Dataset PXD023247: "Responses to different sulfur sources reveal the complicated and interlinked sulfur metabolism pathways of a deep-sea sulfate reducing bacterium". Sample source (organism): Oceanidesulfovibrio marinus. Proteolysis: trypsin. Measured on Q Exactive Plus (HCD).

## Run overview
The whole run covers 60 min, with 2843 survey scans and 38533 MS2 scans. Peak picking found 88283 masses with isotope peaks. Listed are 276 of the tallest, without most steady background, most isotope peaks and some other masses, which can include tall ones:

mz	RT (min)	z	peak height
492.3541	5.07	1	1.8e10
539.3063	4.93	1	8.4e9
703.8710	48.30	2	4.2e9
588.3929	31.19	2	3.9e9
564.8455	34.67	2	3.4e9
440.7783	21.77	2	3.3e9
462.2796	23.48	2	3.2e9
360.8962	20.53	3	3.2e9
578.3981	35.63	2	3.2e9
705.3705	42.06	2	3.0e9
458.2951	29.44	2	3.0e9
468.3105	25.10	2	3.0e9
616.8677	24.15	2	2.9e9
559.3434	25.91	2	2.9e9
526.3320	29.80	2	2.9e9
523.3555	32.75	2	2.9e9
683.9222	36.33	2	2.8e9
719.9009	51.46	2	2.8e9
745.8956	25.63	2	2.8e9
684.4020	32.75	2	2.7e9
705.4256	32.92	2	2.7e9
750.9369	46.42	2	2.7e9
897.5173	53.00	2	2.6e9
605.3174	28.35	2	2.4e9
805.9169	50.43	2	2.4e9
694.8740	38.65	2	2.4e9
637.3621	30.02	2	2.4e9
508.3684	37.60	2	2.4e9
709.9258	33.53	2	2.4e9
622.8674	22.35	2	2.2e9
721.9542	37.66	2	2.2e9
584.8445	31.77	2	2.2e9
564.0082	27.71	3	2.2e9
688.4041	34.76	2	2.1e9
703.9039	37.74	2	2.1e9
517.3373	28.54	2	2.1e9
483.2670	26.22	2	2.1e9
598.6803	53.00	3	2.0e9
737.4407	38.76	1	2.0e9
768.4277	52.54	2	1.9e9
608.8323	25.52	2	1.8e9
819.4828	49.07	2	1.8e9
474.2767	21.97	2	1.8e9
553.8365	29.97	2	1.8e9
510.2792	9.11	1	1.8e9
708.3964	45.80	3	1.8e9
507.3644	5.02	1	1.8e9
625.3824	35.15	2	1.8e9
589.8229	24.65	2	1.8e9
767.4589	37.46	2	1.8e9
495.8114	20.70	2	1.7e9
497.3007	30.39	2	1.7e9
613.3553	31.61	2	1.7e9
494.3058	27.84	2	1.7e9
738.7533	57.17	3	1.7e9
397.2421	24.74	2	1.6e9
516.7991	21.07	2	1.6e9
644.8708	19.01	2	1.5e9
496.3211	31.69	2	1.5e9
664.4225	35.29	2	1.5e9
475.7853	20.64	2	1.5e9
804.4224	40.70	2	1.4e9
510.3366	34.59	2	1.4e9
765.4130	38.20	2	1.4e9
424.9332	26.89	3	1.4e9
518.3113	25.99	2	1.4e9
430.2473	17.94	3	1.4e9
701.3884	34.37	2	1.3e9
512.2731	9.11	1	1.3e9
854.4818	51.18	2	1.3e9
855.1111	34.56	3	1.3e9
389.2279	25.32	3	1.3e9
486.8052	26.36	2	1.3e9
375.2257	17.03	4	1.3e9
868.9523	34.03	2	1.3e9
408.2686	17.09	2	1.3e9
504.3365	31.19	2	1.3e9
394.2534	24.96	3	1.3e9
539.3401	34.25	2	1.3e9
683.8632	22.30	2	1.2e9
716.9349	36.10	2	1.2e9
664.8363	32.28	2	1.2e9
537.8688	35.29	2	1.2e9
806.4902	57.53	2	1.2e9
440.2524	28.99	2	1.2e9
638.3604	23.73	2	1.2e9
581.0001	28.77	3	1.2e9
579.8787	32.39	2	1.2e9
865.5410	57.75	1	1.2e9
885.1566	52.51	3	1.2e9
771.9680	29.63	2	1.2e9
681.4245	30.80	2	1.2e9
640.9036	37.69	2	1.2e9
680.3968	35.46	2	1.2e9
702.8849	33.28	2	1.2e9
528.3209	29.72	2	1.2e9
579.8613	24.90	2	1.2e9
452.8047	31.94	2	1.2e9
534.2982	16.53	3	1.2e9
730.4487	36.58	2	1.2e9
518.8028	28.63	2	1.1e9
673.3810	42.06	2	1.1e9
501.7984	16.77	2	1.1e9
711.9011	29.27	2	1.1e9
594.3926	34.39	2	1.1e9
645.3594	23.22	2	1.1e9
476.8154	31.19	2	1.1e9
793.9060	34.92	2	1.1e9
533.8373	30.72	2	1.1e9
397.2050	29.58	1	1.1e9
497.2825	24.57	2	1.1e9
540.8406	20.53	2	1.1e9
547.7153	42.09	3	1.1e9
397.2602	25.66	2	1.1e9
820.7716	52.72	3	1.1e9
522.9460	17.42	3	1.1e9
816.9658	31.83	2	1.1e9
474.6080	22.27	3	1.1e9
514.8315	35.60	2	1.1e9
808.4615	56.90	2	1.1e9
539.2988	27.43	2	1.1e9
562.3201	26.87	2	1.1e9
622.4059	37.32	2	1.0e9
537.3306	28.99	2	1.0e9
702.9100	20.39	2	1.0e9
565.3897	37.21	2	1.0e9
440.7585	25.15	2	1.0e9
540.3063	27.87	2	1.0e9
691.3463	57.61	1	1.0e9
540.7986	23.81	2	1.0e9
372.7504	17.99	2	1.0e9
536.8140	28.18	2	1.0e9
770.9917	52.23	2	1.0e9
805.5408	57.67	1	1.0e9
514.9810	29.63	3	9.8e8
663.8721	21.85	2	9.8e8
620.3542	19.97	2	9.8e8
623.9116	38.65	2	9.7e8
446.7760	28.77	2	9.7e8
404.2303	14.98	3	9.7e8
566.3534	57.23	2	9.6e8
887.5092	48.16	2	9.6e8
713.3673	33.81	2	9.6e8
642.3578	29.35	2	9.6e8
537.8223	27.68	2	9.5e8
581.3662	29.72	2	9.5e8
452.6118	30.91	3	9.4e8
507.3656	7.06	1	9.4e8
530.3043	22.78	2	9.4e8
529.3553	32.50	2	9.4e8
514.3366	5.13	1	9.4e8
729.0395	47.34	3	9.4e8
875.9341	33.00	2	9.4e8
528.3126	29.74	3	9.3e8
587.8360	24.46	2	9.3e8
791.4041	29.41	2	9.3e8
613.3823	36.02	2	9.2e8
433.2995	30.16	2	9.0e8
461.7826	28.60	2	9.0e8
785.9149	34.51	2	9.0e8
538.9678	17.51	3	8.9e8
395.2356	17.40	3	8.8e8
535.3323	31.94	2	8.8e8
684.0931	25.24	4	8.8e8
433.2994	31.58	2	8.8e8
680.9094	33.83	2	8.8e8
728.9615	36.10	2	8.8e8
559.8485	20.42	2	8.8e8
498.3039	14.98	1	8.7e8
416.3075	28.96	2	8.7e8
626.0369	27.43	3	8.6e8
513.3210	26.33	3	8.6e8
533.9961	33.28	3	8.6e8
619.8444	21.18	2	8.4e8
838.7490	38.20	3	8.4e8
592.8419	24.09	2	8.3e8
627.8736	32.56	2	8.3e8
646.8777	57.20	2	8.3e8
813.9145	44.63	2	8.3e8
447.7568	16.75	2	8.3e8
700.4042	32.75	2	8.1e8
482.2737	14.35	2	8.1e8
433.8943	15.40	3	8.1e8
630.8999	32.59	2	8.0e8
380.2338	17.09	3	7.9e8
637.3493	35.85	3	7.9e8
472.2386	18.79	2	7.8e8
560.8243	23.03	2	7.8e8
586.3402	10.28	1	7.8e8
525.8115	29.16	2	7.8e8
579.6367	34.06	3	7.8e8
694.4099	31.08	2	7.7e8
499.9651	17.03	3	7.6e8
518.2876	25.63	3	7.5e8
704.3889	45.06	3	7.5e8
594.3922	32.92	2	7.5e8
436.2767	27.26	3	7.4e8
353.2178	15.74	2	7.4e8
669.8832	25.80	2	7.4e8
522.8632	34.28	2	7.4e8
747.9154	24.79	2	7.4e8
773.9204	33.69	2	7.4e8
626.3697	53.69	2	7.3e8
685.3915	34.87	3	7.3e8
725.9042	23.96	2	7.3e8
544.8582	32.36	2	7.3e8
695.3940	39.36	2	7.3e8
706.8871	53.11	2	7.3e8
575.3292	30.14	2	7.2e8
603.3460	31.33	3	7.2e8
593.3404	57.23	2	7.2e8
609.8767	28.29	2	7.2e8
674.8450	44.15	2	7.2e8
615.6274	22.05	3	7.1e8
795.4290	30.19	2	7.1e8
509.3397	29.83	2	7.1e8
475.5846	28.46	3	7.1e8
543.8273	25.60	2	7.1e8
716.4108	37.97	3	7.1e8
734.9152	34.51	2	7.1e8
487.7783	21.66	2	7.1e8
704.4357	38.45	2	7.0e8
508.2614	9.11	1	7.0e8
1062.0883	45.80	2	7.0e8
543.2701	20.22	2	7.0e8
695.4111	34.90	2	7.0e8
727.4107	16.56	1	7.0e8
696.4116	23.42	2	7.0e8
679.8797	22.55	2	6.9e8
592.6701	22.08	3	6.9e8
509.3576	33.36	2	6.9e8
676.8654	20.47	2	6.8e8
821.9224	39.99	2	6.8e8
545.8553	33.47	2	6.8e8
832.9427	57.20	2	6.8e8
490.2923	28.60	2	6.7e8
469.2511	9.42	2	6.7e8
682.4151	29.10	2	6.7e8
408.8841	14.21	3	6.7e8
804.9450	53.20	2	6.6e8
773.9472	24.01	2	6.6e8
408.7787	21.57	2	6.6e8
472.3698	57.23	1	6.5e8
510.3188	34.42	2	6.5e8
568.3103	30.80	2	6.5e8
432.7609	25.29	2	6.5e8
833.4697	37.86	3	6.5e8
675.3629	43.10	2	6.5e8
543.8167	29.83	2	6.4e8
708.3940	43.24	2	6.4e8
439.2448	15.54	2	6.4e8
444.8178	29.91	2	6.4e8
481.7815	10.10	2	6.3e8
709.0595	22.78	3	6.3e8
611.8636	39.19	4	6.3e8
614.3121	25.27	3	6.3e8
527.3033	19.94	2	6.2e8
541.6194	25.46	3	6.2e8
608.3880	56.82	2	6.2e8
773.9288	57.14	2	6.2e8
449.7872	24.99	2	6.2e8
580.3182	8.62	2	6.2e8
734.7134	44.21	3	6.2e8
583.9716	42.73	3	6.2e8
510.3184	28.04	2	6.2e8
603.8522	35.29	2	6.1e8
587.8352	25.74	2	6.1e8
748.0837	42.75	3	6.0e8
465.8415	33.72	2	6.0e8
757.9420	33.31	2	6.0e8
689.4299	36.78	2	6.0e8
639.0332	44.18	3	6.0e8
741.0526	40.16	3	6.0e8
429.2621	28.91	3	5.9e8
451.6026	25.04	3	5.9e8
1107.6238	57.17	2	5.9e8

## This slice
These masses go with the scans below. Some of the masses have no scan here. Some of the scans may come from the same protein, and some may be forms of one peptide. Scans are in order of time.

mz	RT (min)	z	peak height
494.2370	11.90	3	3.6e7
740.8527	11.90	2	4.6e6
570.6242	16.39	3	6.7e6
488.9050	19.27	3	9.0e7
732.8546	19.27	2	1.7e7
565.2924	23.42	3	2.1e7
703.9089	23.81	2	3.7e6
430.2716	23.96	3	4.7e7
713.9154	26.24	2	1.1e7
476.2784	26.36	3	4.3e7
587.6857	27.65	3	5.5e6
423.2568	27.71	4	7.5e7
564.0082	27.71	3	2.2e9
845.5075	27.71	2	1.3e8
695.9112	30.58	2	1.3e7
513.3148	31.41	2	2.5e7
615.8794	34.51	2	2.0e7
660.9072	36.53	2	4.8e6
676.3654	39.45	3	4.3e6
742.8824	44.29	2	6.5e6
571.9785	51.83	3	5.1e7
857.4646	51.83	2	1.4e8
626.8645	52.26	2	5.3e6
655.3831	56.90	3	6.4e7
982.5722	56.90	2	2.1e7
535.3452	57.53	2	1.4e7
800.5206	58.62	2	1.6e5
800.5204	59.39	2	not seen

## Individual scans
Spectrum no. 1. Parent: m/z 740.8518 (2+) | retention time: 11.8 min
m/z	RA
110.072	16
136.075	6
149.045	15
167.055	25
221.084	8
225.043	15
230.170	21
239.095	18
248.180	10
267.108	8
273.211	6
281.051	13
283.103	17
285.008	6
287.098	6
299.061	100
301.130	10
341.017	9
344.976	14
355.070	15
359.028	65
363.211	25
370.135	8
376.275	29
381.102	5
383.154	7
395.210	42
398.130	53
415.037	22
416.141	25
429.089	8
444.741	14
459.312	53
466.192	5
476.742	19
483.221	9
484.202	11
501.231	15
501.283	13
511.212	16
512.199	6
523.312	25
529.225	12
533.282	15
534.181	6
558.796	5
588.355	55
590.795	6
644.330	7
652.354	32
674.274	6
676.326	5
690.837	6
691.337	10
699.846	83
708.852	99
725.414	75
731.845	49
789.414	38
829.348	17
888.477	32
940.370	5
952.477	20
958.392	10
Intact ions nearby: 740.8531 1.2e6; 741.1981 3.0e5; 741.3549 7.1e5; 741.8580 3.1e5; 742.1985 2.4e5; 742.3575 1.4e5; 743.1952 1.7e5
Matches:
  EGNDLYHEM[Oxidation]K[TMT6plex] | 0.99
From: ATP synthase subunit beta (atpD, A0A6P1ZNR4)
Assigned peaks: {"376.28": "y1", "523.31": "y2", "652.35": "y3", "789.41": "y4", "952.48": "y5", "476.74": "y5²⁺", "533.28": "y6²⁺", "590.80": "y7²⁺", "676.33": "y9²⁺", "416.14": "b4", "529.23": "b5", "829.35": "b7", "958.39": "b8", "459.31": "y2-CH4SO", "588.36": "y3-CH4SO", "725.41": "y4-CH4SO", "888.48": "y5-CH4SO", "444.74": "y5-CH4SO²⁺", "501.28": "y6-CH4SO²⁺", "558.80": "y7-CH4SO²⁺", "644.33": "y9-CH4SO²⁺", "283.10": "b3-H2O", "398.13": "b4-H2O", "511.21": "b5-H2O", "512.20": "b5-NH3", "674.27": "b6-H2O", "501.23": "a5", "708.85": "precursor-CH4SO²⁺", "731.85": "precursor-H2O²⁺", "287.10": "int GND", "110.07": "imm. H", "136.08": "imm. Y", "230.17": "whole tag"}

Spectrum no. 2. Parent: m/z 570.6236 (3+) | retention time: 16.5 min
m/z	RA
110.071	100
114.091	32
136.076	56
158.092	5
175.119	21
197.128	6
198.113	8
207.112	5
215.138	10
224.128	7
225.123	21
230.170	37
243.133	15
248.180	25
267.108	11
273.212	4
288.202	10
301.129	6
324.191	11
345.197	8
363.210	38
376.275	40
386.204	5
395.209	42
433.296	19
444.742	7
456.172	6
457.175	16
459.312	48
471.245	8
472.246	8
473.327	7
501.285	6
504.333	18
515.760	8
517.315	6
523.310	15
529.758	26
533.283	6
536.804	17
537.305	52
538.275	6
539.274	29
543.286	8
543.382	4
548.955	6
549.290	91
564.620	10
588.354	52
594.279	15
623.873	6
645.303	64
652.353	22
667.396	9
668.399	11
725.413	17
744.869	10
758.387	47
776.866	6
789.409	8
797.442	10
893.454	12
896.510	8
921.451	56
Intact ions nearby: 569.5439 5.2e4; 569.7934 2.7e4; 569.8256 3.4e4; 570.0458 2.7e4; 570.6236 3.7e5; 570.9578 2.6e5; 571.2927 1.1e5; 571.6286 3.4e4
Compared with scan 1, this peptide measures about 229.16 Da heavier. Recurring here: that scan's y1, y2, y3, y4 and y6²⁺. Moved by the same mass: scan 1's b4 to 645.30, b5 to 758.39.
Matches:
  [TMT6plex]-EGNDLYHEM[Oxidation]K[TMT6plex] | 0.99
From: ATP synthase subunit beta (atpD, A0A6P1ZNR4)
Assigned peaks: {"376.28": "y1", "523.31": "y2", "652.35": "y3", "789.41": "y4", "395.21": "y4²⁺", "533.28": "y6²⁺", "645.30": "b4", "758.39": "b5", "921.45": "b6", "529.76": "b7²⁺", "594.28": "b8²⁺", "459.31": "y2-CH4SO", "588.35": "y3-CH4SO", "725.41": "y4-CH4SO", "363.21": "y4-CH4SO²⁺", "386.20": "y4-H2O²⁺", "501.29": "y6-CH4SO²⁺", "893.45": "a6", "549.29": "precursor-CH4SO³⁺", "564.62": "precursor-H2O³⁺", "110.07": "imm. H", "136.08": "imm. Y", "230.17": "whole tag"}

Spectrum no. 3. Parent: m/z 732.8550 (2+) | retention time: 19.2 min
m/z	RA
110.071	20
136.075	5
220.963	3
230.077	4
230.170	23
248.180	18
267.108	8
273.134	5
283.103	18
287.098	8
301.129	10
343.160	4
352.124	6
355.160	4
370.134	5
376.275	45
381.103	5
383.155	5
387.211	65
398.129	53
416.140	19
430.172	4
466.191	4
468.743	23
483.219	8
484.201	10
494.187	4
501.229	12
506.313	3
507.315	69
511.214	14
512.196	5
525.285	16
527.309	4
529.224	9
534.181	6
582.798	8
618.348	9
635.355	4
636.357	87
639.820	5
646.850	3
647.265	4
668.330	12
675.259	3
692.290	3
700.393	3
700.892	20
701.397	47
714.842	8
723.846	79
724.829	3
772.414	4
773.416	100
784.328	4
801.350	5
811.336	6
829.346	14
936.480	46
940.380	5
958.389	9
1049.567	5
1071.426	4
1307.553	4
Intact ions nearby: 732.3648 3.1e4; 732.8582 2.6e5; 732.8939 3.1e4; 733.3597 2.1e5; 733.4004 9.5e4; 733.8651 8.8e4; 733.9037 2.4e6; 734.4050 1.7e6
Against scan 1, the neutral mass is about 15.99 Da lighter. Recurring here: that scan's b4, b5, b7, b8 and y1. Moved by the same mass, divided by the ion's charge: that scan's y2 to 507.32, y3 to 636.36, y4 to 773.42, y5 to 936.48, y5²⁺ to 468.74.
Matches:
  EGNDLYHEMK[TMT6plex] | 0.99
From: ATP synthase subunit beta (atpD, A0A6P1ZNR4)
Assigned peaks: {"376.28": "y1", "507.32": "y2", "636.36": "y3", "773.42": "y4", "936.48": "y5", "468.74": "y5²⁺", "1049.57": "y6", "525.29": "y6²⁺", "582.80": "y7²⁺", "639.82": "y8²⁺", "668.33": "y9²⁺", "416.14": "b4", "529.22": "b5", "692.29": "b6", "829.35": "b7", "958.39": "b8", "618.35": "y3-H2O", "283.10": "b3-H2O", "398.13": "b4-H2O", "511.21": "b5-H2O", "512.20": "b5-NH3", "675.26": "b6-NH3", "811.34": "b7-H2O", "940.38": "b8-H2O", "1071.43": "b9-H2O", "501.23": "a5", "801.35": "a7", "723.85": "precursor-H2O²⁺", "230.08": "int ND", "267.11": "int HE", "273.13": "int YH-CO", "287.10": "int GND", "301.13": "int YH", "343.16": "int NDL", "430.17": "int YHE", "110.07": "imm. H", "136.08": "imm. Y", "230.17": "whole tag"}

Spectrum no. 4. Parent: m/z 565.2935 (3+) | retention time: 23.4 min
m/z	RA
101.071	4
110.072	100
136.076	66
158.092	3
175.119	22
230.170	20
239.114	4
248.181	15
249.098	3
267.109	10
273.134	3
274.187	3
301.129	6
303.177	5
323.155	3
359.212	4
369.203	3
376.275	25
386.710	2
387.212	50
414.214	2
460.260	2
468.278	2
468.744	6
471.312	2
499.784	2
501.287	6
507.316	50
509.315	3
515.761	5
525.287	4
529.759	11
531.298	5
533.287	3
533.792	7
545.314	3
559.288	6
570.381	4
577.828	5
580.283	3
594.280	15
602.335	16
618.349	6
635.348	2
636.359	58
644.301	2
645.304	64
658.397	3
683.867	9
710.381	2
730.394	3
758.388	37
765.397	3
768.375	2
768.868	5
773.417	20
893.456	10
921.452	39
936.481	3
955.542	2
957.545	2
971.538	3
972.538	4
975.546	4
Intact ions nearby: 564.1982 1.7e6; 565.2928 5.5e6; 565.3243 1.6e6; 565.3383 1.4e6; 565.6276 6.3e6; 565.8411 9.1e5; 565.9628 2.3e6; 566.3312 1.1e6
Compared with scan 3, this peptide measures about 229.16 Da heavier. Recurring here: that scan's y1, y2, y3, y4, y5, y5²⁺ and y6²⁺. Shifted by that mass: scan 3's b4 to 645.30, b5 to 758.39, b6 to 921.45.
Matches:
  [TMT6plex]-EGNDLYHEMK[TMT6plex] | 0.99
From: ATP synthase subunit beta (atpD, A0A6P1ZNR4)
Assigned peaks: {"376.28": "y1", "507.32": "y2", "636.36": "y3", "773.42": "y4", "387.21": "y4²⁺", "936.48": "y5", "468.74": "y5²⁺", "525.29": "y6²⁺", "359.21": "b1", "645.30": "b4", "758.39": "b5", "921.45": "b6", "529.76": "b7²⁺", "594.28": "b8²⁺", "618.35": "y3-H2O", "730.39": "a5", "893.46": "a6", "559.29": "precursor-H2O³⁺", "239.11": "int HE-CO", "249.10": "int HE-H2O", "267.11": "int HE", "273.13": "int YH-CO", "301.13": "int YH", "414.21": "int LYH", "110.07": "imm. H", "136.08": "imm. Y", "230.17": "whole tag"}

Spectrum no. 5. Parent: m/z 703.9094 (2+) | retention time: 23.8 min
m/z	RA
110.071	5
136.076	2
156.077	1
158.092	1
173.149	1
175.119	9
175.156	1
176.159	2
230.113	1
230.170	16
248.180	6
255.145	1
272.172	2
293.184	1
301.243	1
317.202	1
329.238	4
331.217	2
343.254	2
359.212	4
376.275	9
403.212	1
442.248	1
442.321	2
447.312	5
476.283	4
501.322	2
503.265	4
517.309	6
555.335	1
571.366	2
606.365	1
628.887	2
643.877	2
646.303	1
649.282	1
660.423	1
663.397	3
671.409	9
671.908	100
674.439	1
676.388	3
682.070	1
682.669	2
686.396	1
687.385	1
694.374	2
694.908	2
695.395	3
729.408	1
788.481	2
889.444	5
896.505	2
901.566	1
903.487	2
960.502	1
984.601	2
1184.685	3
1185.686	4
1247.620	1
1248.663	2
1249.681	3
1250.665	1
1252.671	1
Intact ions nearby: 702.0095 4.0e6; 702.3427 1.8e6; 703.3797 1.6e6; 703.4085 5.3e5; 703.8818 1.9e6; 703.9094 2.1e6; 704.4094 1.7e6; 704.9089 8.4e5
Matches:
  [TMT6plex]-EM[Oxidation]INNIAK[TMT6plex] | 0.90
From: ATP synthase subunit beta (atpD, A0A6P1ZNR4)
Assigned peaks: {"376.28": "y1", "447.31": "y2", "674.44": "y4", "788.48": "y5", "901.57": "y6", "359.21": "b1", "960.50": "b6", "984.60": "y7-CH4SO", "442.25": "b2-CH4SO", "555.34": "b3-CH4SO", "896.51": "b6-CH4SO", "331.22": "a1", "671.91": "precursor-CH4SO²⁺", "694.91": "precursor-H2O²⁺", "695.40": "precursor-NH3²⁺", "230.17": "whole tag"}

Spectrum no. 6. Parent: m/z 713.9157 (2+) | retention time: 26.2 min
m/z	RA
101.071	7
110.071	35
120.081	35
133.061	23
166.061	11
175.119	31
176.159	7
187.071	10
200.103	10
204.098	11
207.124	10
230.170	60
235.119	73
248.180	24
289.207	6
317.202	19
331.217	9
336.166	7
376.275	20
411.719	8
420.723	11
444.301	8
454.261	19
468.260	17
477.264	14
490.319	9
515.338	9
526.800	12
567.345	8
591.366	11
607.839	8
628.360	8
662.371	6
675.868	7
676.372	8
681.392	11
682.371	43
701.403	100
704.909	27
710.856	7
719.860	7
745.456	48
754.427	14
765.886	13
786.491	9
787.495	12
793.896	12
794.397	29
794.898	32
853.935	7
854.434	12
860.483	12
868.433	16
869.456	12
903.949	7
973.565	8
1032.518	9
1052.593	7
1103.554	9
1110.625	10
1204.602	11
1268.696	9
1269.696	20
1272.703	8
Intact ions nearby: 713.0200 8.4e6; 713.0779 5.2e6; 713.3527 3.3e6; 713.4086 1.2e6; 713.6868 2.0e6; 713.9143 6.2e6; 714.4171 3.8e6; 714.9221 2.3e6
Matches:
  [TMT6plex]-SHLDGTLVLSR | 0.99
From: ATP synthase subunit beta (atpD, A0A6P1ZNR4)
Assigned peaks: {"175.12": "y1", "745.46": "y7", "860.48": "y8", "973.57": "y9", "1110.63": "y10", "317.20": "b1", "454.26": "b2", "567.35": "b3", "682.37": "b4", "420.72": "b6²⁺", "477.26": "b7²⁺", "1052.59": "b8", "526.80": "b8²⁺", "411.72": "b6-H2O²⁺", "468.26": "b7-H2O²⁺", "289.21": "a1", "704.91": "precursor-H2O²⁺", "110.07": "imm. H", "230.17": "whole tag"}

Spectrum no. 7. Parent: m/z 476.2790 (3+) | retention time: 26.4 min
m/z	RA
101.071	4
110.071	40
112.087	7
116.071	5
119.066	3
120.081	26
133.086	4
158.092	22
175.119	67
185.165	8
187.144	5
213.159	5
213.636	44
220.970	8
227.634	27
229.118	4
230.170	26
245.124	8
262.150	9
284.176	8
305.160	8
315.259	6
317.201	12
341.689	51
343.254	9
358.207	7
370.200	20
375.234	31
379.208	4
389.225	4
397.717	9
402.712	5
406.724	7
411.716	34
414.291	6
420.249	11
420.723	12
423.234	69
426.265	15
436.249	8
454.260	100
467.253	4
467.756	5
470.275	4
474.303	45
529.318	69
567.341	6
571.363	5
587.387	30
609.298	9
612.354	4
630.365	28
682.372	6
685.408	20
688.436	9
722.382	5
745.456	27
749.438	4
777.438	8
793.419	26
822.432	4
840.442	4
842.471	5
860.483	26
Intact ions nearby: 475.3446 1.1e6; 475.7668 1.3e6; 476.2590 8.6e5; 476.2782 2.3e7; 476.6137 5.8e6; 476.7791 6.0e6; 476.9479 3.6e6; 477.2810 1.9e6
Same neutral mass as scan 6, at another charge and at about the same time. Recurring here: scan 6's b1, b2, b3, b4, b6²⁺, y1, y7 and y8.
Matches:
  [TMT6plex]-SHLDGTLVLSR | 0.99
From: ATP synthase subunit beta (atpD, A0A6P1ZNR4)
Assigned peaks: {"175.12": "y1", "262.15": "y2", "375.23": "y3", "474.30": "y4", "587.39": "y5", "688.44": "y6", "745.46": "y7", "860.48": "y8", "317.20": "b1", "454.26": "b2", "227.63": "b2²⁺", "567.34": "b3", "284.18": "b3²⁺", "682.37": "b4", "341.69": "b4²⁺", "370.20": "b5²⁺", "840.44": "b6", "420.72": "b6²⁺", "158.09": "y1-NH3", "245.12": "y2-NH3", "358.21": "y3-NH3", "842.47": "y8-H2O", "436.25": "b2-H2O", "822.43": "b6-H2O", "411.72": "b6-H2O²⁺", "426.27": "a2", "470.28": "precursor-H2O³⁺", "185.17": "int LV-CO", "213.16": "int LV", "229.12": "int LD", "110.07": "imm. H", "112.09": "imm. R-NH3", "230.17": "whole tag"}

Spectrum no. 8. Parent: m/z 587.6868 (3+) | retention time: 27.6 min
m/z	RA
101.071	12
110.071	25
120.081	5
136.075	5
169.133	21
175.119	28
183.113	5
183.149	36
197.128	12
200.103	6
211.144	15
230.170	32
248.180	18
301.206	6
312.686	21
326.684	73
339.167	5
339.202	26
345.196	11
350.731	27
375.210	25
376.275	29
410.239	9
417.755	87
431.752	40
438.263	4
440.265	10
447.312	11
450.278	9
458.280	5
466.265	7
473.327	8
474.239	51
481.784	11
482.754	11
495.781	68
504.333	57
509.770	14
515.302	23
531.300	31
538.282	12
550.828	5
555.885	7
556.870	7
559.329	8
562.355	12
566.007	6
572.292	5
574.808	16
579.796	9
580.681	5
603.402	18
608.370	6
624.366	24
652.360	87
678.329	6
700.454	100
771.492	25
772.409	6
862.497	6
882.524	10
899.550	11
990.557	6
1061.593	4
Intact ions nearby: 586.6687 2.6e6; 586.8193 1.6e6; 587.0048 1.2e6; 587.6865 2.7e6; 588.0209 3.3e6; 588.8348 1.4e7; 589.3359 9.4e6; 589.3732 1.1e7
Matches:
  [TMT6plex]-DLGHPIQAPVGK[TMT6plex]A | 0.99
From: ATP synthase subunit beta (atpD, A0A6P1ZNR4)
Assigned peaks: {"447.31": "y2", "504.33": "y3", "603.40": "y4", "700.45": "y5", "350.73": "y5²⁺", "771.49": "y6", "899.55": "y7", "450.28": "y7²⁺", "345.20": "b1", "458.28": "b2", "515.30": "b3", "652.36": "b4", "326.68": "b4²⁺", "375.21": "b5²⁺", "862.50": "b6", "431.75": "b6²⁺", "990.56": "b7", "495.78": "b7²⁺", "1061.59": "b8", "531.30": "b8²⁺", "882.52": "y7-NH3", "624.37": "a4", "169.13": "int PV-CO", "183.15": "int PI-CO", "197.13": "int PV", "200.10": "int QA", "211.14": "int PI", "339.20": "int PIQ", "410.24": "int PIQA", "101.07": "imm. Q", "110.07": "imm. H", "230.17": "whole tag"}

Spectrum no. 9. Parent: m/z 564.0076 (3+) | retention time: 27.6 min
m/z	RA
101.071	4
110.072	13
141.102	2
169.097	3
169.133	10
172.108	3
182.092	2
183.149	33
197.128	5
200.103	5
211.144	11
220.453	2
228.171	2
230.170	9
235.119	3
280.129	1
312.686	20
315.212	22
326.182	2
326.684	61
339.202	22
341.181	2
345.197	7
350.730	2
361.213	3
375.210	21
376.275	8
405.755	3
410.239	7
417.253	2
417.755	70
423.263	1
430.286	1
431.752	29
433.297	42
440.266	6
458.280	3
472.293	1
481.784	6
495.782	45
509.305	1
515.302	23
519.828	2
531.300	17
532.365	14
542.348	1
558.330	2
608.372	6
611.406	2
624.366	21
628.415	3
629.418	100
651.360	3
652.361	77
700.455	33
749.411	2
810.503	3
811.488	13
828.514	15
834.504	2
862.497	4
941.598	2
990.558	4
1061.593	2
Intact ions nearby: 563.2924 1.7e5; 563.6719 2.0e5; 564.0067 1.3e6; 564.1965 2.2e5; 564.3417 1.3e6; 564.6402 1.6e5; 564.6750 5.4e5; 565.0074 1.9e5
Relative to scan 8, this peptide measures about 71.04 Da lighter. The peaks in common include that scan's b4²⁺, b5²⁺, b6, b6²⁺, b7, b7²⁺, b8 and b8²⁺. Shifted by that mass, divided by the ion's charge: that scan's y2 to 376.28 (y1 here), y3 to 433.30 (y2 here), y4 to 532.37 (y3 here), y5 to 629.42 (y4 here), y5²⁺ to 315.21 (y4²⁺ here).
Matches:
  [TMT6plex]-DLGHPIQAPVGK[TMT6plex] | 0.99
From: ATP synthase subunit beta (atpD, A0A6P1ZNR4)
Assigned peaks: {"376.28": "y1", "433.30": "y2", "532.37": "y3", "629.42": "y4", "315.21": "y4²⁺", "700.46": "y5", "350.73": "y5²⁺", "828.51": "y6", "941.60": "y7", "519.83": "y8²⁺", "345.20": "b1", "458.28": "b2", "515.30": "b3", "652.36": "b4", "326.68": "b4²⁺", "749.41": "b5", "375.21": "b5²⁺", "862.50": "b6", "431.75": "b6²⁺", "990.56": "b7", "495.78": "b7²⁺", "1061.59": "b8", "531.30": "b8²⁺", "611.41": "y4-H2O", "811.49": "y6-NH3", "440.27": "b2-H2O", "430.29": "a2", "624.37": "a4", "834.50": "a6", "558.33": "precursor-NH3³⁺", "141.10": "int AP-CO", "169.10": "int AP", "169.13": "int PV-CO", "172.11": "int QA-CO", "183.15": "int PI-CO", "197.13": "int PV", "200.10": "int QA", "211.14": "int PI", "235.12": "int HP", "339.20": "int PIQ", "410.24": "int PIQA", "101.07": "imm. Q", "110.07": "imm. H", "230.17": "whole tag"}

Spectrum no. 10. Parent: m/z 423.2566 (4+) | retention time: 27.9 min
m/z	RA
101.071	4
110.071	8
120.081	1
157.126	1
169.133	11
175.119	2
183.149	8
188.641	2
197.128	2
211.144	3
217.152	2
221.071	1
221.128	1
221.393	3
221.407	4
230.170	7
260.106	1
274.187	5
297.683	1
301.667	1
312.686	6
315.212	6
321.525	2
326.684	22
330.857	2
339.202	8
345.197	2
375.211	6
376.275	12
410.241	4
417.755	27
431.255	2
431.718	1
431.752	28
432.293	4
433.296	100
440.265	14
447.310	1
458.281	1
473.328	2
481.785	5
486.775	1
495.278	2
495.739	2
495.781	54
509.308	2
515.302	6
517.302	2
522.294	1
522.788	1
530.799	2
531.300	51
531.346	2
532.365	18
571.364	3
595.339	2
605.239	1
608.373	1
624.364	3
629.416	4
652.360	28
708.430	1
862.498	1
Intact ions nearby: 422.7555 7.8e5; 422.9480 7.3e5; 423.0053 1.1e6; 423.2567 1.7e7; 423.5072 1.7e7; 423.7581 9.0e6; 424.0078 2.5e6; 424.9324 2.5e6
Same neutral mass as scan 9, at another charge and at about the same time. The peaks in common include that scan's b6²⁺, b7²⁺, b8²⁺, y1, y2, y3, y4 and y4²⁺.
Matches:
  [TMT6plex]-DLGHPIQAPVGK[TMT6plex] | 0.99
From: ATP synthase subunit beta (atpD, A0A6P1ZNR4)
Assigned peaks: {"376.28": "y1", "188.64": "y1²⁺", "433.30": "y2", "217.15": "y2²⁺", "532.37": "y3", "629.42": "y4", "315.21": "y4²⁺", "345.20": "b1", "458.28": "b2", "515.30": "b3", "652.36": "b4", "326.68": "b4²⁺", "375.21": "b5²⁺", "862.50": "b6", "431.75": "b6²⁺", "495.78": "b7²⁺", "531.30": "b8²⁺", "440.27": "b2-H2O", "486.78": "b7-H2O²⁺", "522.29": "b8-H2O²⁺", "522.79": "b8-NH3²⁺", "624.36": "a4", "169.13": "int PV-CO", "183.15": "int PI-CO", "197.13": "int PV", "211.14": "int PI", "339.20": "int PIQ", "410.24": "int PIQA", "101.07": "imm. Q", "110.07": "imm. H", "230.17": "whole tag"}

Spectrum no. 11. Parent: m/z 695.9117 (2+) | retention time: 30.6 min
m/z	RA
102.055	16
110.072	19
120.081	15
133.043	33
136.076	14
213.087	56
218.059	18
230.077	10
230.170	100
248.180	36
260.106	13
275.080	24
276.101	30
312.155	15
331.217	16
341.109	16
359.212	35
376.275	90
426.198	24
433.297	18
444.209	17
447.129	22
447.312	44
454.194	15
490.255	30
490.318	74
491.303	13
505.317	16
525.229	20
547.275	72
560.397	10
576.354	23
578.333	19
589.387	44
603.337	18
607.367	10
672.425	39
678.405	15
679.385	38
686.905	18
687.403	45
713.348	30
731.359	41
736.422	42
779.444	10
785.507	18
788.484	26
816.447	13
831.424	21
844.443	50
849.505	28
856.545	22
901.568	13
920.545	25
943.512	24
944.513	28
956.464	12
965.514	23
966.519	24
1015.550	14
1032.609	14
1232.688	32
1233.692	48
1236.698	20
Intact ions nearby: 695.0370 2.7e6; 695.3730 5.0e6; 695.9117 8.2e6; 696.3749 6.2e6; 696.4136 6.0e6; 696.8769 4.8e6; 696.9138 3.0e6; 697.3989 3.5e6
Against scan 5, this peptide measures about 16.00 Da lighter. Shared peaks include scan 5's b1, y1, y2, y5 and y6. Shifted by that mass: scan 5's b6 to 944.51.
Matches:
  [TMT6plex]-EMINNIAK[TMT6plex] | 0.99
From: ATP synthase subunit beta (atpD, A0A6P1ZNR4)
Assigned peaks: {"376.28": "y1", "447.31": "y2", "560.40": "y3", "788.48": "y5", "901.57": "y6", "1032.61": "y7", "359.21": "b1", "490.26": "b2", "603.34": "b3", "831.42": "b5", "944.51": "b6", "1015.55": "b7", "331.22": "a1", "686.91": "precursor-H2O²⁺", "687.40": "precursor-NH3²⁺", "102.06": "imm. E", "230.17": "whole tag"}

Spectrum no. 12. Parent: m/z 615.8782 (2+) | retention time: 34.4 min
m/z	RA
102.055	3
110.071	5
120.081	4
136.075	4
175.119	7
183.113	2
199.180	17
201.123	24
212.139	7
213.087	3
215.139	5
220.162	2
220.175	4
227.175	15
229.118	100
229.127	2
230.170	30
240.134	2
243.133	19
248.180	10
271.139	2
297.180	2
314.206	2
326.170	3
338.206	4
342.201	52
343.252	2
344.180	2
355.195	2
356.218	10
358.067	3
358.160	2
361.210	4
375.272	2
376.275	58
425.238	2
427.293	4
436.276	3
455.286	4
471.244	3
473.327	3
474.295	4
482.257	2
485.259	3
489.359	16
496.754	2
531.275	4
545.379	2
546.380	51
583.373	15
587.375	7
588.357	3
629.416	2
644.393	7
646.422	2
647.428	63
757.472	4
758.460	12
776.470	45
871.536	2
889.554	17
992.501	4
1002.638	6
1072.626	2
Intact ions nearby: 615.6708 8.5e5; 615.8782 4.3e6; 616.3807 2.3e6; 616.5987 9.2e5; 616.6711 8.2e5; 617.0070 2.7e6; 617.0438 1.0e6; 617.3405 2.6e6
Matches:
  VELLETGIK[TMT6plex] | 0.99
From: ATP synthase subunit beta (atpD, A0A6P1ZNR4)
Assigned peaks: {"376.28": "y1", "489.36": "y2", "546.38": "y3", "647.43": "y4", "776.47": "y5", "889.55": "y6", "1002.64": "y7", "229.12": "b2", "342.20": "b3", "455.29": "b4", "629.42": "y4-H2O", "758.46": "y5-H2O", "871.54": "y6-H2O", "436.28": "y6-H2O²⁺", "201.12": "a2", "314.21": "a3", "427.29": "a4", "199.18": "int LL-CO", "215.14": "int EL-CO", "227.18": "int LL", "243.13": "int EL", "326.17": "int LET-H2O", "338.21": "int ELL-H2O", "344.18": "int LET", "356.22": "int ELL", "485.26": "int ELLE", "102.06": "imm. E", "230.17": "whole tag"}

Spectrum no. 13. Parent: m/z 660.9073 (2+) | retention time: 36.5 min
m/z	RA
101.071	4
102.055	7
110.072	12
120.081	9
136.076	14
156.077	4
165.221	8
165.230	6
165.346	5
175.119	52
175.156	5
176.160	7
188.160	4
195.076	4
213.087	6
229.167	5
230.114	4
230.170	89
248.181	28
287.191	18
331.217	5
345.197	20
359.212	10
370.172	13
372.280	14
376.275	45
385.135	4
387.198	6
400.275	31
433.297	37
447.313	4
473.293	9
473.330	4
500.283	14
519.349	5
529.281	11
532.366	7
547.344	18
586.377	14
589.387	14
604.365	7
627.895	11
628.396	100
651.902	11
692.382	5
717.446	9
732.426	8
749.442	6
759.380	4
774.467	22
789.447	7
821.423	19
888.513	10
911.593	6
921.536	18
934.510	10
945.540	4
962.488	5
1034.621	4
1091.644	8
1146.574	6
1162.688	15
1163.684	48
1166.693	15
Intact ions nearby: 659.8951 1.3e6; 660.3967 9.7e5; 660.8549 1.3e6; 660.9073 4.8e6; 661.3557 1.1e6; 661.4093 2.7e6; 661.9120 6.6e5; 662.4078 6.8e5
Matches:
  [TMT6plex]-GLFGGAGVGK[TMT6plex] | 0.99
From: ATP synthase subunit beta (atpD, A0A6P1ZNR4)
Assigned peaks: {"376.28": "y1", "433.30": "y2", "532.37": "y3", "589.39": "y4", "717.45": "y6", "774.47": "y7", "921.54": "y8", "1034.62": "y9", "287.19": "b1", "400.28": "b2", "547.34": "b3", "604.37": "b4", "732.43": "b6", "789.45": "b7", "888.51": "b8", "945.54": "b9", "372.28": "a2", "519.35": "a3", "651.90": "precursor-H2O²⁺", "120.08": "imm. F", "230.17": "whole tag"}

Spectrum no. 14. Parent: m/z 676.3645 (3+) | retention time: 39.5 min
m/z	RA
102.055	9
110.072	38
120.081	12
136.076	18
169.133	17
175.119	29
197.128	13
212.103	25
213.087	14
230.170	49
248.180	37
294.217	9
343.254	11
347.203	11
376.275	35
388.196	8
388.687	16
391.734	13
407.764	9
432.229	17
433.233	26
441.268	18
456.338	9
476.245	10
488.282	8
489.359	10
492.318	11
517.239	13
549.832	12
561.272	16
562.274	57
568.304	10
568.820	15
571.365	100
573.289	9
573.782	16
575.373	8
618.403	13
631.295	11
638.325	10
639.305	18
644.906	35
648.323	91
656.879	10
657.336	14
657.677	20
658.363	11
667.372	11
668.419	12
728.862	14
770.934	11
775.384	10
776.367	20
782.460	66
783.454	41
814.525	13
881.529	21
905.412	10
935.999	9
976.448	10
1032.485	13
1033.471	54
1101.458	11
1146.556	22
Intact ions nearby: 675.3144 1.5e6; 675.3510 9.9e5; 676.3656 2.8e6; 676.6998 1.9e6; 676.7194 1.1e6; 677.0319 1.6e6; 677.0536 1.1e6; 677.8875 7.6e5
Matches:
  [TMT6plex]-ILDPNVLGAEHYQ[Deamidated]TAR | 0.99
From: ATP synthase subunit beta (atpD, A0A6P1ZNR4)
Assigned peaks: {"175.12": "y1", "347.20": "y3", "476.25": "y4", "639.31": "y5", "776.37": "y6", "388.69": "y6²⁺", "905.41": "y7", "976.45": "y8", "1033.47": "y9", "517.24": "y9²⁺", "1146.56": "y10", "573.78": "y10²⁺", "728.86": "y13²⁺", "343.25": "b1", "456.34": "b2", "571.37": "b3", "668.42": "b4", "782.46": "b5", "881.53": "b6", "102.06": "imm. E", "110.07": "imm. H", "136.08": "imm. Y", "230.17": "whole tag"}

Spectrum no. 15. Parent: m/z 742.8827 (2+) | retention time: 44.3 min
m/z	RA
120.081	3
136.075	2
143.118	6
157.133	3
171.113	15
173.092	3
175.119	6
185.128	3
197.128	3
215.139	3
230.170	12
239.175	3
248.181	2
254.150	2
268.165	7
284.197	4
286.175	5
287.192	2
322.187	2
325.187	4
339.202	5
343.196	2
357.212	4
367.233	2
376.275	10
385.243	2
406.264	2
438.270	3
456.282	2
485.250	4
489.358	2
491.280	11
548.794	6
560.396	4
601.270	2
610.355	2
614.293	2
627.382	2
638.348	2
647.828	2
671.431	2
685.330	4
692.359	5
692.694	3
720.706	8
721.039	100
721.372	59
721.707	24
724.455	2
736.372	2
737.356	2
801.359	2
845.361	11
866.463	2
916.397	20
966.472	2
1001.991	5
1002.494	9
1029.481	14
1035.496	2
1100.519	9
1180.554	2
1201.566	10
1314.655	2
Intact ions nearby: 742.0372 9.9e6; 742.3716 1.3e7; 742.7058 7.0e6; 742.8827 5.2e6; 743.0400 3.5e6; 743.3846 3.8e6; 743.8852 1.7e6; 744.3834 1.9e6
Matches:
  VALTALAC[Carbamidomethyl]AEYFR | 0.99
From: ATP synthase subunit beta (atpD, A0A6P1ZNR4)
Assigned peaks: {"175.12": "y1", "322.19": "y2", "485.25": "y3", "614.29": "y4", "685.33": "y5", "845.36": "y6", "916.40": "y7", "1029.48": "y8", "1100.52": "y9", "1201.57": "y10", "1314.66": "y11", "171.11": "b2", "284.20": "b3", "385.24": "b4", "456.28": "b5", "367.23": "b4-H2O", "438.27": "b5-H2O", "143.12": "a2", "268.17": "int ALT-H2O", "286.18": "int ALT", "357.21": "int ALTA", "120.08": "imm. F", "136.08": "imm. Y"}

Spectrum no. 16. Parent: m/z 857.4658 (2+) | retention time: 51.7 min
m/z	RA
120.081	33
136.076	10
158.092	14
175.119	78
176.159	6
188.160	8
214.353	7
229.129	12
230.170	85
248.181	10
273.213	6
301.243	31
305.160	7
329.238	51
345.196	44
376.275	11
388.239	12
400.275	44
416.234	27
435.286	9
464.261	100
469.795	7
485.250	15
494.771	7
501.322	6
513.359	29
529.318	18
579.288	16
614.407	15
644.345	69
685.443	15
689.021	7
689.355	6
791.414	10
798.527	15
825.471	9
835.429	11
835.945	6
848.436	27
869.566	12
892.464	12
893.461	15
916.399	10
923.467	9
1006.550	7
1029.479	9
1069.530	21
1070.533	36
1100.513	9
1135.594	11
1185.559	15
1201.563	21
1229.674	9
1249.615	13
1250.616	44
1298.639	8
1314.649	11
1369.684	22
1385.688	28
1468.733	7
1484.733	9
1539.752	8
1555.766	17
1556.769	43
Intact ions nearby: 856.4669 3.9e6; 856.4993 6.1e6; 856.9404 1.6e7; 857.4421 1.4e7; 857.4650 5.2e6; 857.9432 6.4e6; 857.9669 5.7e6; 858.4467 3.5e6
Compared with scan 15, the neutral mass is about 229.17 Da heavier. The peaks in common include that scan's y1, y3, y7, y8, y9, y10 and y11. Moved by the same mass: scan 15's b2 to 400.28, b3 to 513.36, b4 to 614.41, b5 to 685.44.
Matches:
  [TMT6plex]-VALTALAC[Carbamidomethyl]AEYFR | 0.99
From: ATP synthase subunit beta (atpD, A0A6P1ZNR4)
Assigned peaks: {"175.12": "y1", "485.25": "y3", "916.40": "y7", "1029.48": "y8", "1100.51": "y9", "1201.56": "y10", "1314.65": "y11", "1385.69": "y12", "329.24": "b1", "400.28": "b2", "513.36": "b3", "614.41": "b4", "685.44": "b5", "798.53": "b6", "869.57": "b7", "1229.67": "b10", "158.09": "y1-NH3", "305.16": "y2-NH3", "301.24": "a1", "120.08": "imm. F", "136.08": "imm. Y", "230.17": "whole tag"}
Likely interfering peptide: [TMT6plex]-DALDFTIEDFAAR, 2+, precursor 856.94. Ions: b2 416.23, y4 464.26, b3 529.32, y5 579.29, b4 644.35, b5 791.41, b6 892.46, y9 1069.53, b9 1249.62

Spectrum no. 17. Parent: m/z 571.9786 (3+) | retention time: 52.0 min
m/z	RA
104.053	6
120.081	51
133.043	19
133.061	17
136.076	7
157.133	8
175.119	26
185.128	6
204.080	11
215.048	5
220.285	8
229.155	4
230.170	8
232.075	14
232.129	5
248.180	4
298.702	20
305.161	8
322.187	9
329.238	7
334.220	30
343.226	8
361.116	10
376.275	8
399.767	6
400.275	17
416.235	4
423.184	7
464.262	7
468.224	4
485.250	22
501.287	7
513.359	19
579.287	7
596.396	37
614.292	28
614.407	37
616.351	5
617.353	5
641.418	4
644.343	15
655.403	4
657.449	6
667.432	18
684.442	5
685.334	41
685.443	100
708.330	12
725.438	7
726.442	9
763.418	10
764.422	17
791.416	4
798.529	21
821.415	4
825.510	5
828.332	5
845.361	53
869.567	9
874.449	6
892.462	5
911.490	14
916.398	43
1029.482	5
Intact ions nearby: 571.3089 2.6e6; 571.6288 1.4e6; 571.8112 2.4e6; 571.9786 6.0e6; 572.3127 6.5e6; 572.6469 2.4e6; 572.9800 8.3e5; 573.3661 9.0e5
The same neutral mass as scan 16, in a different charge state and at about the same time. Shared peaks include scan 16's b4, b5, b6, b7, y1, y3, y7 and y8.
Matches:
  [TMT6plex]-VALTALAC[Carbamidomethyl]AEYFR | 0.99
From: ATP synthase subunit beta (atpD, A0A6P1ZNR4)
Assigned peaks: {"175.12": "y1", "322.19": "y2", "485.25": "y3", "614.29": "y4", "685.33": "y5", "845.36": "y6", "423.18": "y6²⁺", "916.40": "y7", "1029.48": "y8", "329.24": "b1", "400.28": "b2", "513.36": "b3", "614.41": "b4", "685.44": "b5", "798.53": "b6", "869.57": "b7", "305.16": "y2-NH3", "468.22": "y3-NH3", "828.33": "y6-NH3", "596.40": "b4-H2O", "667.43": "b5-H2O", "657.45": "a5", "157.13": "int AL-CO", "185.13": "int AL", "204.08": "int AC[Carbamidomethyl]-CO", "232.08": "int AC[Carbamidomethyl]", "361.12": "int C[Carbamidomethyl]AE", "120.08": "imm. F", "133.04": "imm. C(cam)", "136.08": "imm. Y", "230.17": "whole tag"}
Likely interfering peptide: [TMT6plex]-DALDFTIEDFAAR, 3+, precursor 571.63. Ions: b2 416.24, y4 464.26, y5 579.29, b4 644.34, y6 708.33, b5 791.42, y7 821.42, b6 892.46

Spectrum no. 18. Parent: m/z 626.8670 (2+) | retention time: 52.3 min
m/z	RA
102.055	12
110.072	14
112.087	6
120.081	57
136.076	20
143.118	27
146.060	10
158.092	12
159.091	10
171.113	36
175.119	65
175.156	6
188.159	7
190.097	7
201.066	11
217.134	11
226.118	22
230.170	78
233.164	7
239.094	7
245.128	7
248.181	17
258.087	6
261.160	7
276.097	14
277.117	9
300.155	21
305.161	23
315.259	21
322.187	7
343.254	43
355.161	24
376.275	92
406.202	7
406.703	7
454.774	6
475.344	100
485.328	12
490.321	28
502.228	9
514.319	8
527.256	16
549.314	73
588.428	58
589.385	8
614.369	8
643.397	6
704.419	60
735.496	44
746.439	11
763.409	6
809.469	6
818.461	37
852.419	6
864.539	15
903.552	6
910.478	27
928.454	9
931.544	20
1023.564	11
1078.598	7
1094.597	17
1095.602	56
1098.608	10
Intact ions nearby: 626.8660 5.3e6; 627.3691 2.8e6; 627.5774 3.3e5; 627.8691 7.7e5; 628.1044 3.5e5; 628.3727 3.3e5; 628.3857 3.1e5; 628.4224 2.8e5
Matches:
  [TMT6plex]-LFVDNIFR | 0.99
From: ATP synthase subunit beta (atpD, A0A6P1ZNR4)
Assigned peaks: {"175.12": "y1", "322.19": "y2", "549.31": "y4", "763.41": "y6", "910.48": "y7", "343.25": "b1", "490.32": "b2", "589.39": "b3", "704.42": "b4", "818.46": "b5", "931.54": "b6", "158.09": "y1-NH3", "305.16": "y2-NH3", "315.26": "a1", "903.55": "a6", "112.09": "imm. R-NH3", "120.08": "imm. F", "230.17": "whole tag"}

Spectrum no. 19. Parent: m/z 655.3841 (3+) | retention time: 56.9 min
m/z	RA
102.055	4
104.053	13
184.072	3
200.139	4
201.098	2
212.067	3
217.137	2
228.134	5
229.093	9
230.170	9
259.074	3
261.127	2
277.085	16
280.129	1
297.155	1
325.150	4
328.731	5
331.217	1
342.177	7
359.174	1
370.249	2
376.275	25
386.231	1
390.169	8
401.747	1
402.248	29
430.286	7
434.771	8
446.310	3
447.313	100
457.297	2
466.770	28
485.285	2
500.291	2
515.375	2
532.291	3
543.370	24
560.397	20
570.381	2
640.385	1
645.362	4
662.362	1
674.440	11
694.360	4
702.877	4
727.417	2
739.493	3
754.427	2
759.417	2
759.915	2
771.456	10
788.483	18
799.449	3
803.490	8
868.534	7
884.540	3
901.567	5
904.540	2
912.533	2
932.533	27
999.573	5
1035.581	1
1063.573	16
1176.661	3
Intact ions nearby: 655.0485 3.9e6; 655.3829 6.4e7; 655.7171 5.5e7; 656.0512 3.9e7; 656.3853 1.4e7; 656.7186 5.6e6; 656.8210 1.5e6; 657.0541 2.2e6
Against scan 5, the neutral mass is about 557.33 Da heavier. Recurring here: that scan's y1, y2, y4, y5 and y6.
Matches:
  [TMT6plex]-TVILM[Oxidation]EMINNIAK[TMT6plex] | 0.99
From: ATP synthase subunit beta (atpD, A0A6P1ZNR4)
Assigned peaks: {"376.28": "y1", "447.31": "y2", "560.40": "y3", "674.44": "y4", "788.48": "y5", "901.57": "y6", "331.22": "b1", "430.29": "b2", "543.37": "b3", "803.49": "b5", "932.53": "b6", "1063.57": "b7", "1176.66": "b8", "771.46": "y5-NH3", "386.23": "y5-NH3²⁺", "884.54": "y6-NH3", "702.88": "y10-NH3²⁺", "759.42": "y11-NH3²⁺", "739.49": "b5-CH4SO", "868.53": "b6-CH4SO", "999.57": "b7-CH4SO", "515.38": "a3", "904.54": "a6", "1035.58": "a7", "200.14": "int IN-CO", "201.10": "int NN-CO", "228.13": "int IN", "229.09": "int NN", "259.07": "int M[Oxidation]E-H2O", "261.13": "int LM[Oxidation]", "277.09": "int M[Oxidation]E", "342.18": "int INN", "359.17": "int MIN", "390.17": "int LM[Oxidation]E", "102.06": "imm. E", "104.05": "imm. M", "230.17": "whole tag", "759.92": "y11-NH3²⁺ M+1"}

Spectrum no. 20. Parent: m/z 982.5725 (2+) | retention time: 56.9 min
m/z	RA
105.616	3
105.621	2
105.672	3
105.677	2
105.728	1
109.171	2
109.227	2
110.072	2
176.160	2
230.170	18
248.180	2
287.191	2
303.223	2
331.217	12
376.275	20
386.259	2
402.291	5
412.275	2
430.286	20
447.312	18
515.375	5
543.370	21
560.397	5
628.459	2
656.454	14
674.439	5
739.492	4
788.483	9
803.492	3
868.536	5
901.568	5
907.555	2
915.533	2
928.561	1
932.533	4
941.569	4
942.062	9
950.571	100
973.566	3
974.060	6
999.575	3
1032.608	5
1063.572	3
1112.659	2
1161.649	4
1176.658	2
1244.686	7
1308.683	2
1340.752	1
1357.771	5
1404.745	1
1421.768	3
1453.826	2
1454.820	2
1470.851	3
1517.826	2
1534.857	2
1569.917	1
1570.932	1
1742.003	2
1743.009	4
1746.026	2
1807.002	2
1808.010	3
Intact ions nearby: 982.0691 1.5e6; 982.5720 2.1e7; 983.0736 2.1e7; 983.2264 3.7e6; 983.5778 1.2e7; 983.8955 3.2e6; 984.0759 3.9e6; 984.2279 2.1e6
Same neutral mass as scan 19, in a different charge state and at about the same time. Shared peaks include scan 19's b7, b8, y1, y2, y3, y4, y5 and y6.
Matches:
  [TMT6plex]-TVILM[Oxidation]EMINNIAK[TMT6plex] | 0.99
From: ATP synthase subunit beta (atpD, A0A6P1ZNR4)
Assigned peaks: {"376.28": "y1", "447.31": "y2", "560.40": "y3", "674.44": "y4", "788.48": "y5", "901.57": "y6", "1032.61": "y7", "1161.65": "y8", "1308.68": "y9", "1421.77": "y10", "1534.86": "y11", "331.22": "b1", "430.29": "b2", "543.37": "b3", "656.45": "b4", "803.49": "b5", "932.53": "b6", "1063.57": "b7", "1176.66": "b8", "1404.75": "b10", "1517.83": "b11", "1244.69": "y9-CH4SO", "1357.77": "y10-CH4SO", "1470.85": "y11-CH4SO", "1569.92": "y12-CH4SO", "412.28": "b2-H2O", "739.49": "b5-CH4SO", "868.54": "b6-CH4SO", "999.58": "b7-CH4SO", "1112.66": "b8-CH4SO", "1340.75": "b10-CH4SO", "1453.83": "b11-CH4SO", "303.22": "a1", "402.29": "a2", "515.38": "a3", "628.46": "a4", "950.57": "precursor-CH4SO²⁺", "973.57": "precursor-H2O²⁺", "974.06": "precursor-NH3²⁺", "230.17": "whole tag", "1454.82": "b11-CH4SO M+1", "1570.93": "y12-CH4SO M+1"}

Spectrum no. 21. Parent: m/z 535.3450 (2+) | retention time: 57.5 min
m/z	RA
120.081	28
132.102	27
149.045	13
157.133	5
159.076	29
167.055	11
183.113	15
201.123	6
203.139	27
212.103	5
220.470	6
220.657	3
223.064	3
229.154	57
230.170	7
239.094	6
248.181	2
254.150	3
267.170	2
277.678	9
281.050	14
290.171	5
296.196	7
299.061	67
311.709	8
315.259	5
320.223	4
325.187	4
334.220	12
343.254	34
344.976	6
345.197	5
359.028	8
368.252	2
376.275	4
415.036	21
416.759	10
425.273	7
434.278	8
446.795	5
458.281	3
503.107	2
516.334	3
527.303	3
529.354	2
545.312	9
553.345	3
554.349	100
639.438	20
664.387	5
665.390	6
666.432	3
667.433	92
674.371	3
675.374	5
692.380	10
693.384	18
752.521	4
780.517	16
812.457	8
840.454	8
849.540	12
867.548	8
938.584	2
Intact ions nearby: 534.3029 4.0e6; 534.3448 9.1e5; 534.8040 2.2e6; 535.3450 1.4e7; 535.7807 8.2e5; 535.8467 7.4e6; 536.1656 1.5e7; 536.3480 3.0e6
Matches:
  [TMT6plex]-LPNILSAL | 0.99
From: ATP synthase subunit beta (atpD, A0A6P1ZNR4)
Assigned peaks: {"132.10": "y1", "203.14": "y2", "290.17": "y3", "516.33": "y5", "343.25": "b1", "554.35": "b3", "667.43": "b4", "780.52": "b5", "867.55": "b6", "938.58": "b7", "849.54": "b6-H2O", "315.26": "a1", "639.44": "a4", "752.52": "a5", "325.19": "int PNI", "230.17": "whole tag"}

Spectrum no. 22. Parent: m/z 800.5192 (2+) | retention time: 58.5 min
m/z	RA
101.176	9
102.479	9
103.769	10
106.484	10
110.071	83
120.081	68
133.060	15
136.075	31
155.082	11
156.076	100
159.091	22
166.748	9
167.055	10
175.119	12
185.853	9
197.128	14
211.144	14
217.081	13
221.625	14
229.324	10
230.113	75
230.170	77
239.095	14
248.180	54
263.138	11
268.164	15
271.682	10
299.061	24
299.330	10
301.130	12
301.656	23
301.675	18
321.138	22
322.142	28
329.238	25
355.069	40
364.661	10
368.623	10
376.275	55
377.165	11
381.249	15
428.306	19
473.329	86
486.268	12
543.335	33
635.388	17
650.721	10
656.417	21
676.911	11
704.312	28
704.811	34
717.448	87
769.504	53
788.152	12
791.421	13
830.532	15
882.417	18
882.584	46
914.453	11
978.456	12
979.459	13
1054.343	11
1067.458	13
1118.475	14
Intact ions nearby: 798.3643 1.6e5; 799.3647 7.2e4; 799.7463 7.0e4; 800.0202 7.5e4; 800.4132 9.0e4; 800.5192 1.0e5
Matches:
  [TMT6plex]-VVDLLIPFPK[TMT6plex] at M+1 | 0.99
From: ATP synthase subunit beta (atpD, A0A6P1ZNR4)
Assigned peaks: {"376.28": "y1", "473.33": "y2", "717.45": "y4", "830.53": "y5", "329.24": "b1", "428.31": "b2", "543.34": "b3", "656.42": "b4", "769.50": "b5", "882.58": "b6", "120.08": "imm. F", "230.17": "whole tag"}

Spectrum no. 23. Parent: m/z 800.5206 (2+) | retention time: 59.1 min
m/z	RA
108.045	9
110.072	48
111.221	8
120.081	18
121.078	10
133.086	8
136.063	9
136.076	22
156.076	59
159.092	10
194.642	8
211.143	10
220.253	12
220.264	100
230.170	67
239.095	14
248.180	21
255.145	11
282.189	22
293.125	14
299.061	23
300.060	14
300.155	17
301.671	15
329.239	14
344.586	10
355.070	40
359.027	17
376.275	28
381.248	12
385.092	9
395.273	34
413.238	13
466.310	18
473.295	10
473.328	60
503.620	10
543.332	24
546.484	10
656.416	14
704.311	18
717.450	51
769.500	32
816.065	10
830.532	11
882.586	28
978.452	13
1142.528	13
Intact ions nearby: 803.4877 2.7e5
Matches:
  [TMT6plex]-VVDLLIPFPK[TMT6plex] at M+1 | 0.99
From: ATP synthase subunit beta (atpD, A0A6P1ZNR4)
Assigned peaks: {"376.28": "y1", "473.33": "y2", "717.45": "y4", "830.53": "y5", "329.24": "b1", "543.33": "b3", "656.42": "b4", "769.50": "b5", "882.59": "b6", "120.08": "imm. F", "230.17": "whole tag"}

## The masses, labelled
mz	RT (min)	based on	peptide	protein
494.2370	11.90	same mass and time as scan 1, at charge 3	EGNDLYHEM[Oxidation]K[TMT6plex]	atpD
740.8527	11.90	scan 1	EGNDLYHEM[Oxidation]K[TMT6plex]	atpD
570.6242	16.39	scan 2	[TMT6plex]-EGNDLYHEM[Oxidation]K[TMT6plex]	atpD
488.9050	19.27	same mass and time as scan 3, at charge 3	EGNDLYHEMK[TMT6plex]	atpD
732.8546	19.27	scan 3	EGNDLYHEMK[TMT6plex]	atpD
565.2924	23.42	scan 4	[TMT6plex]-EGNDLYHEMK[TMT6plex]	atpD
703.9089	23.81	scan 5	[TMT6plex]-EM[Oxidation]INNIAK[TMT6plex]	atpD
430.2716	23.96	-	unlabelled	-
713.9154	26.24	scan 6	[TMT6plex]-SHLDGTLVLSR	atpD
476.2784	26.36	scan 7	[TMT6plex]-SHLDGTLVLSR	atpD
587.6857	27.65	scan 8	[TMT6plex]-DLGHPIQAPVGK[TMT6plex]A	atpD
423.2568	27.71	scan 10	[TMT6plex]-DLGHPIQAPVGK[TMT6plex]	atpD
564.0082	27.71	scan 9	[TMT6plex]-DLGHPIQAPVGK[TMT6plex]	atpD
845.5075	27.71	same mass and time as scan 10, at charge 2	[TMT6plex]-DLGHPIQAPVGK[TMT6plex]	atpD
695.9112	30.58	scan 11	[TMT6plex]-EMINNIAK[TMT6plex]	atpD
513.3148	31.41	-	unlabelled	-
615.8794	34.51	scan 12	VELLETGIK[TMT6plex]	atpD
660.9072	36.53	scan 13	[TMT6plex]-GLFGGAGVGK[TMT6plex]	atpD
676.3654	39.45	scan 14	[TMT6plex]-ILDPNVLGAEHYQ[Deamidated]TAR	atpD
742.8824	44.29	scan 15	VALTALAC[Carbamidomethyl]AEYFR	atpD
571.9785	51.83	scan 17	[TMT6plex]-VALTALAC[Carbamidomethyl]AEYFR	atpD
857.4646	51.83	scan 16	[TMT6plex]-VALTALAC[Carbamidomethyl]AEYFR	atpD
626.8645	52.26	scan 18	[TMT6plex]-LFVDNIFR	atpD
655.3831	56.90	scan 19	[TMT6plex]-TVILM[Oxidation]EMINNIAK[TMT6plex]	atpD
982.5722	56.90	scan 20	[TMT6plex]-TVILM[Oxidation]EMINNIAK[TMT6plex]	atpD
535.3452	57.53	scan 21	[TMT6plex]-LPNILSAL	atpD
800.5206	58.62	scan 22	[TMT6plex]-VVDLLIPFPK[TMT6plex] at M+1	atpD
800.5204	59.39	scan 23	[TMT6plex]-VVDLLIPFPK[TMT6plex] at M+1	atpD

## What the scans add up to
- Scans 1, 2, 3, 4, 5, 6, 7, 8, 9, 10, 11, 12, 13, 14, 15, 16, 17, 18, 19, 20, 21, 22 and 23: 13 peptides of ATP synthase subunit beta (atpD, A0A6P1ZNR4). These scans cover residues 25-32, 77-89, 130-148, 153-175, 192-201, 226-238, 247-254, 321-331 and 351-366 of its 471 residues.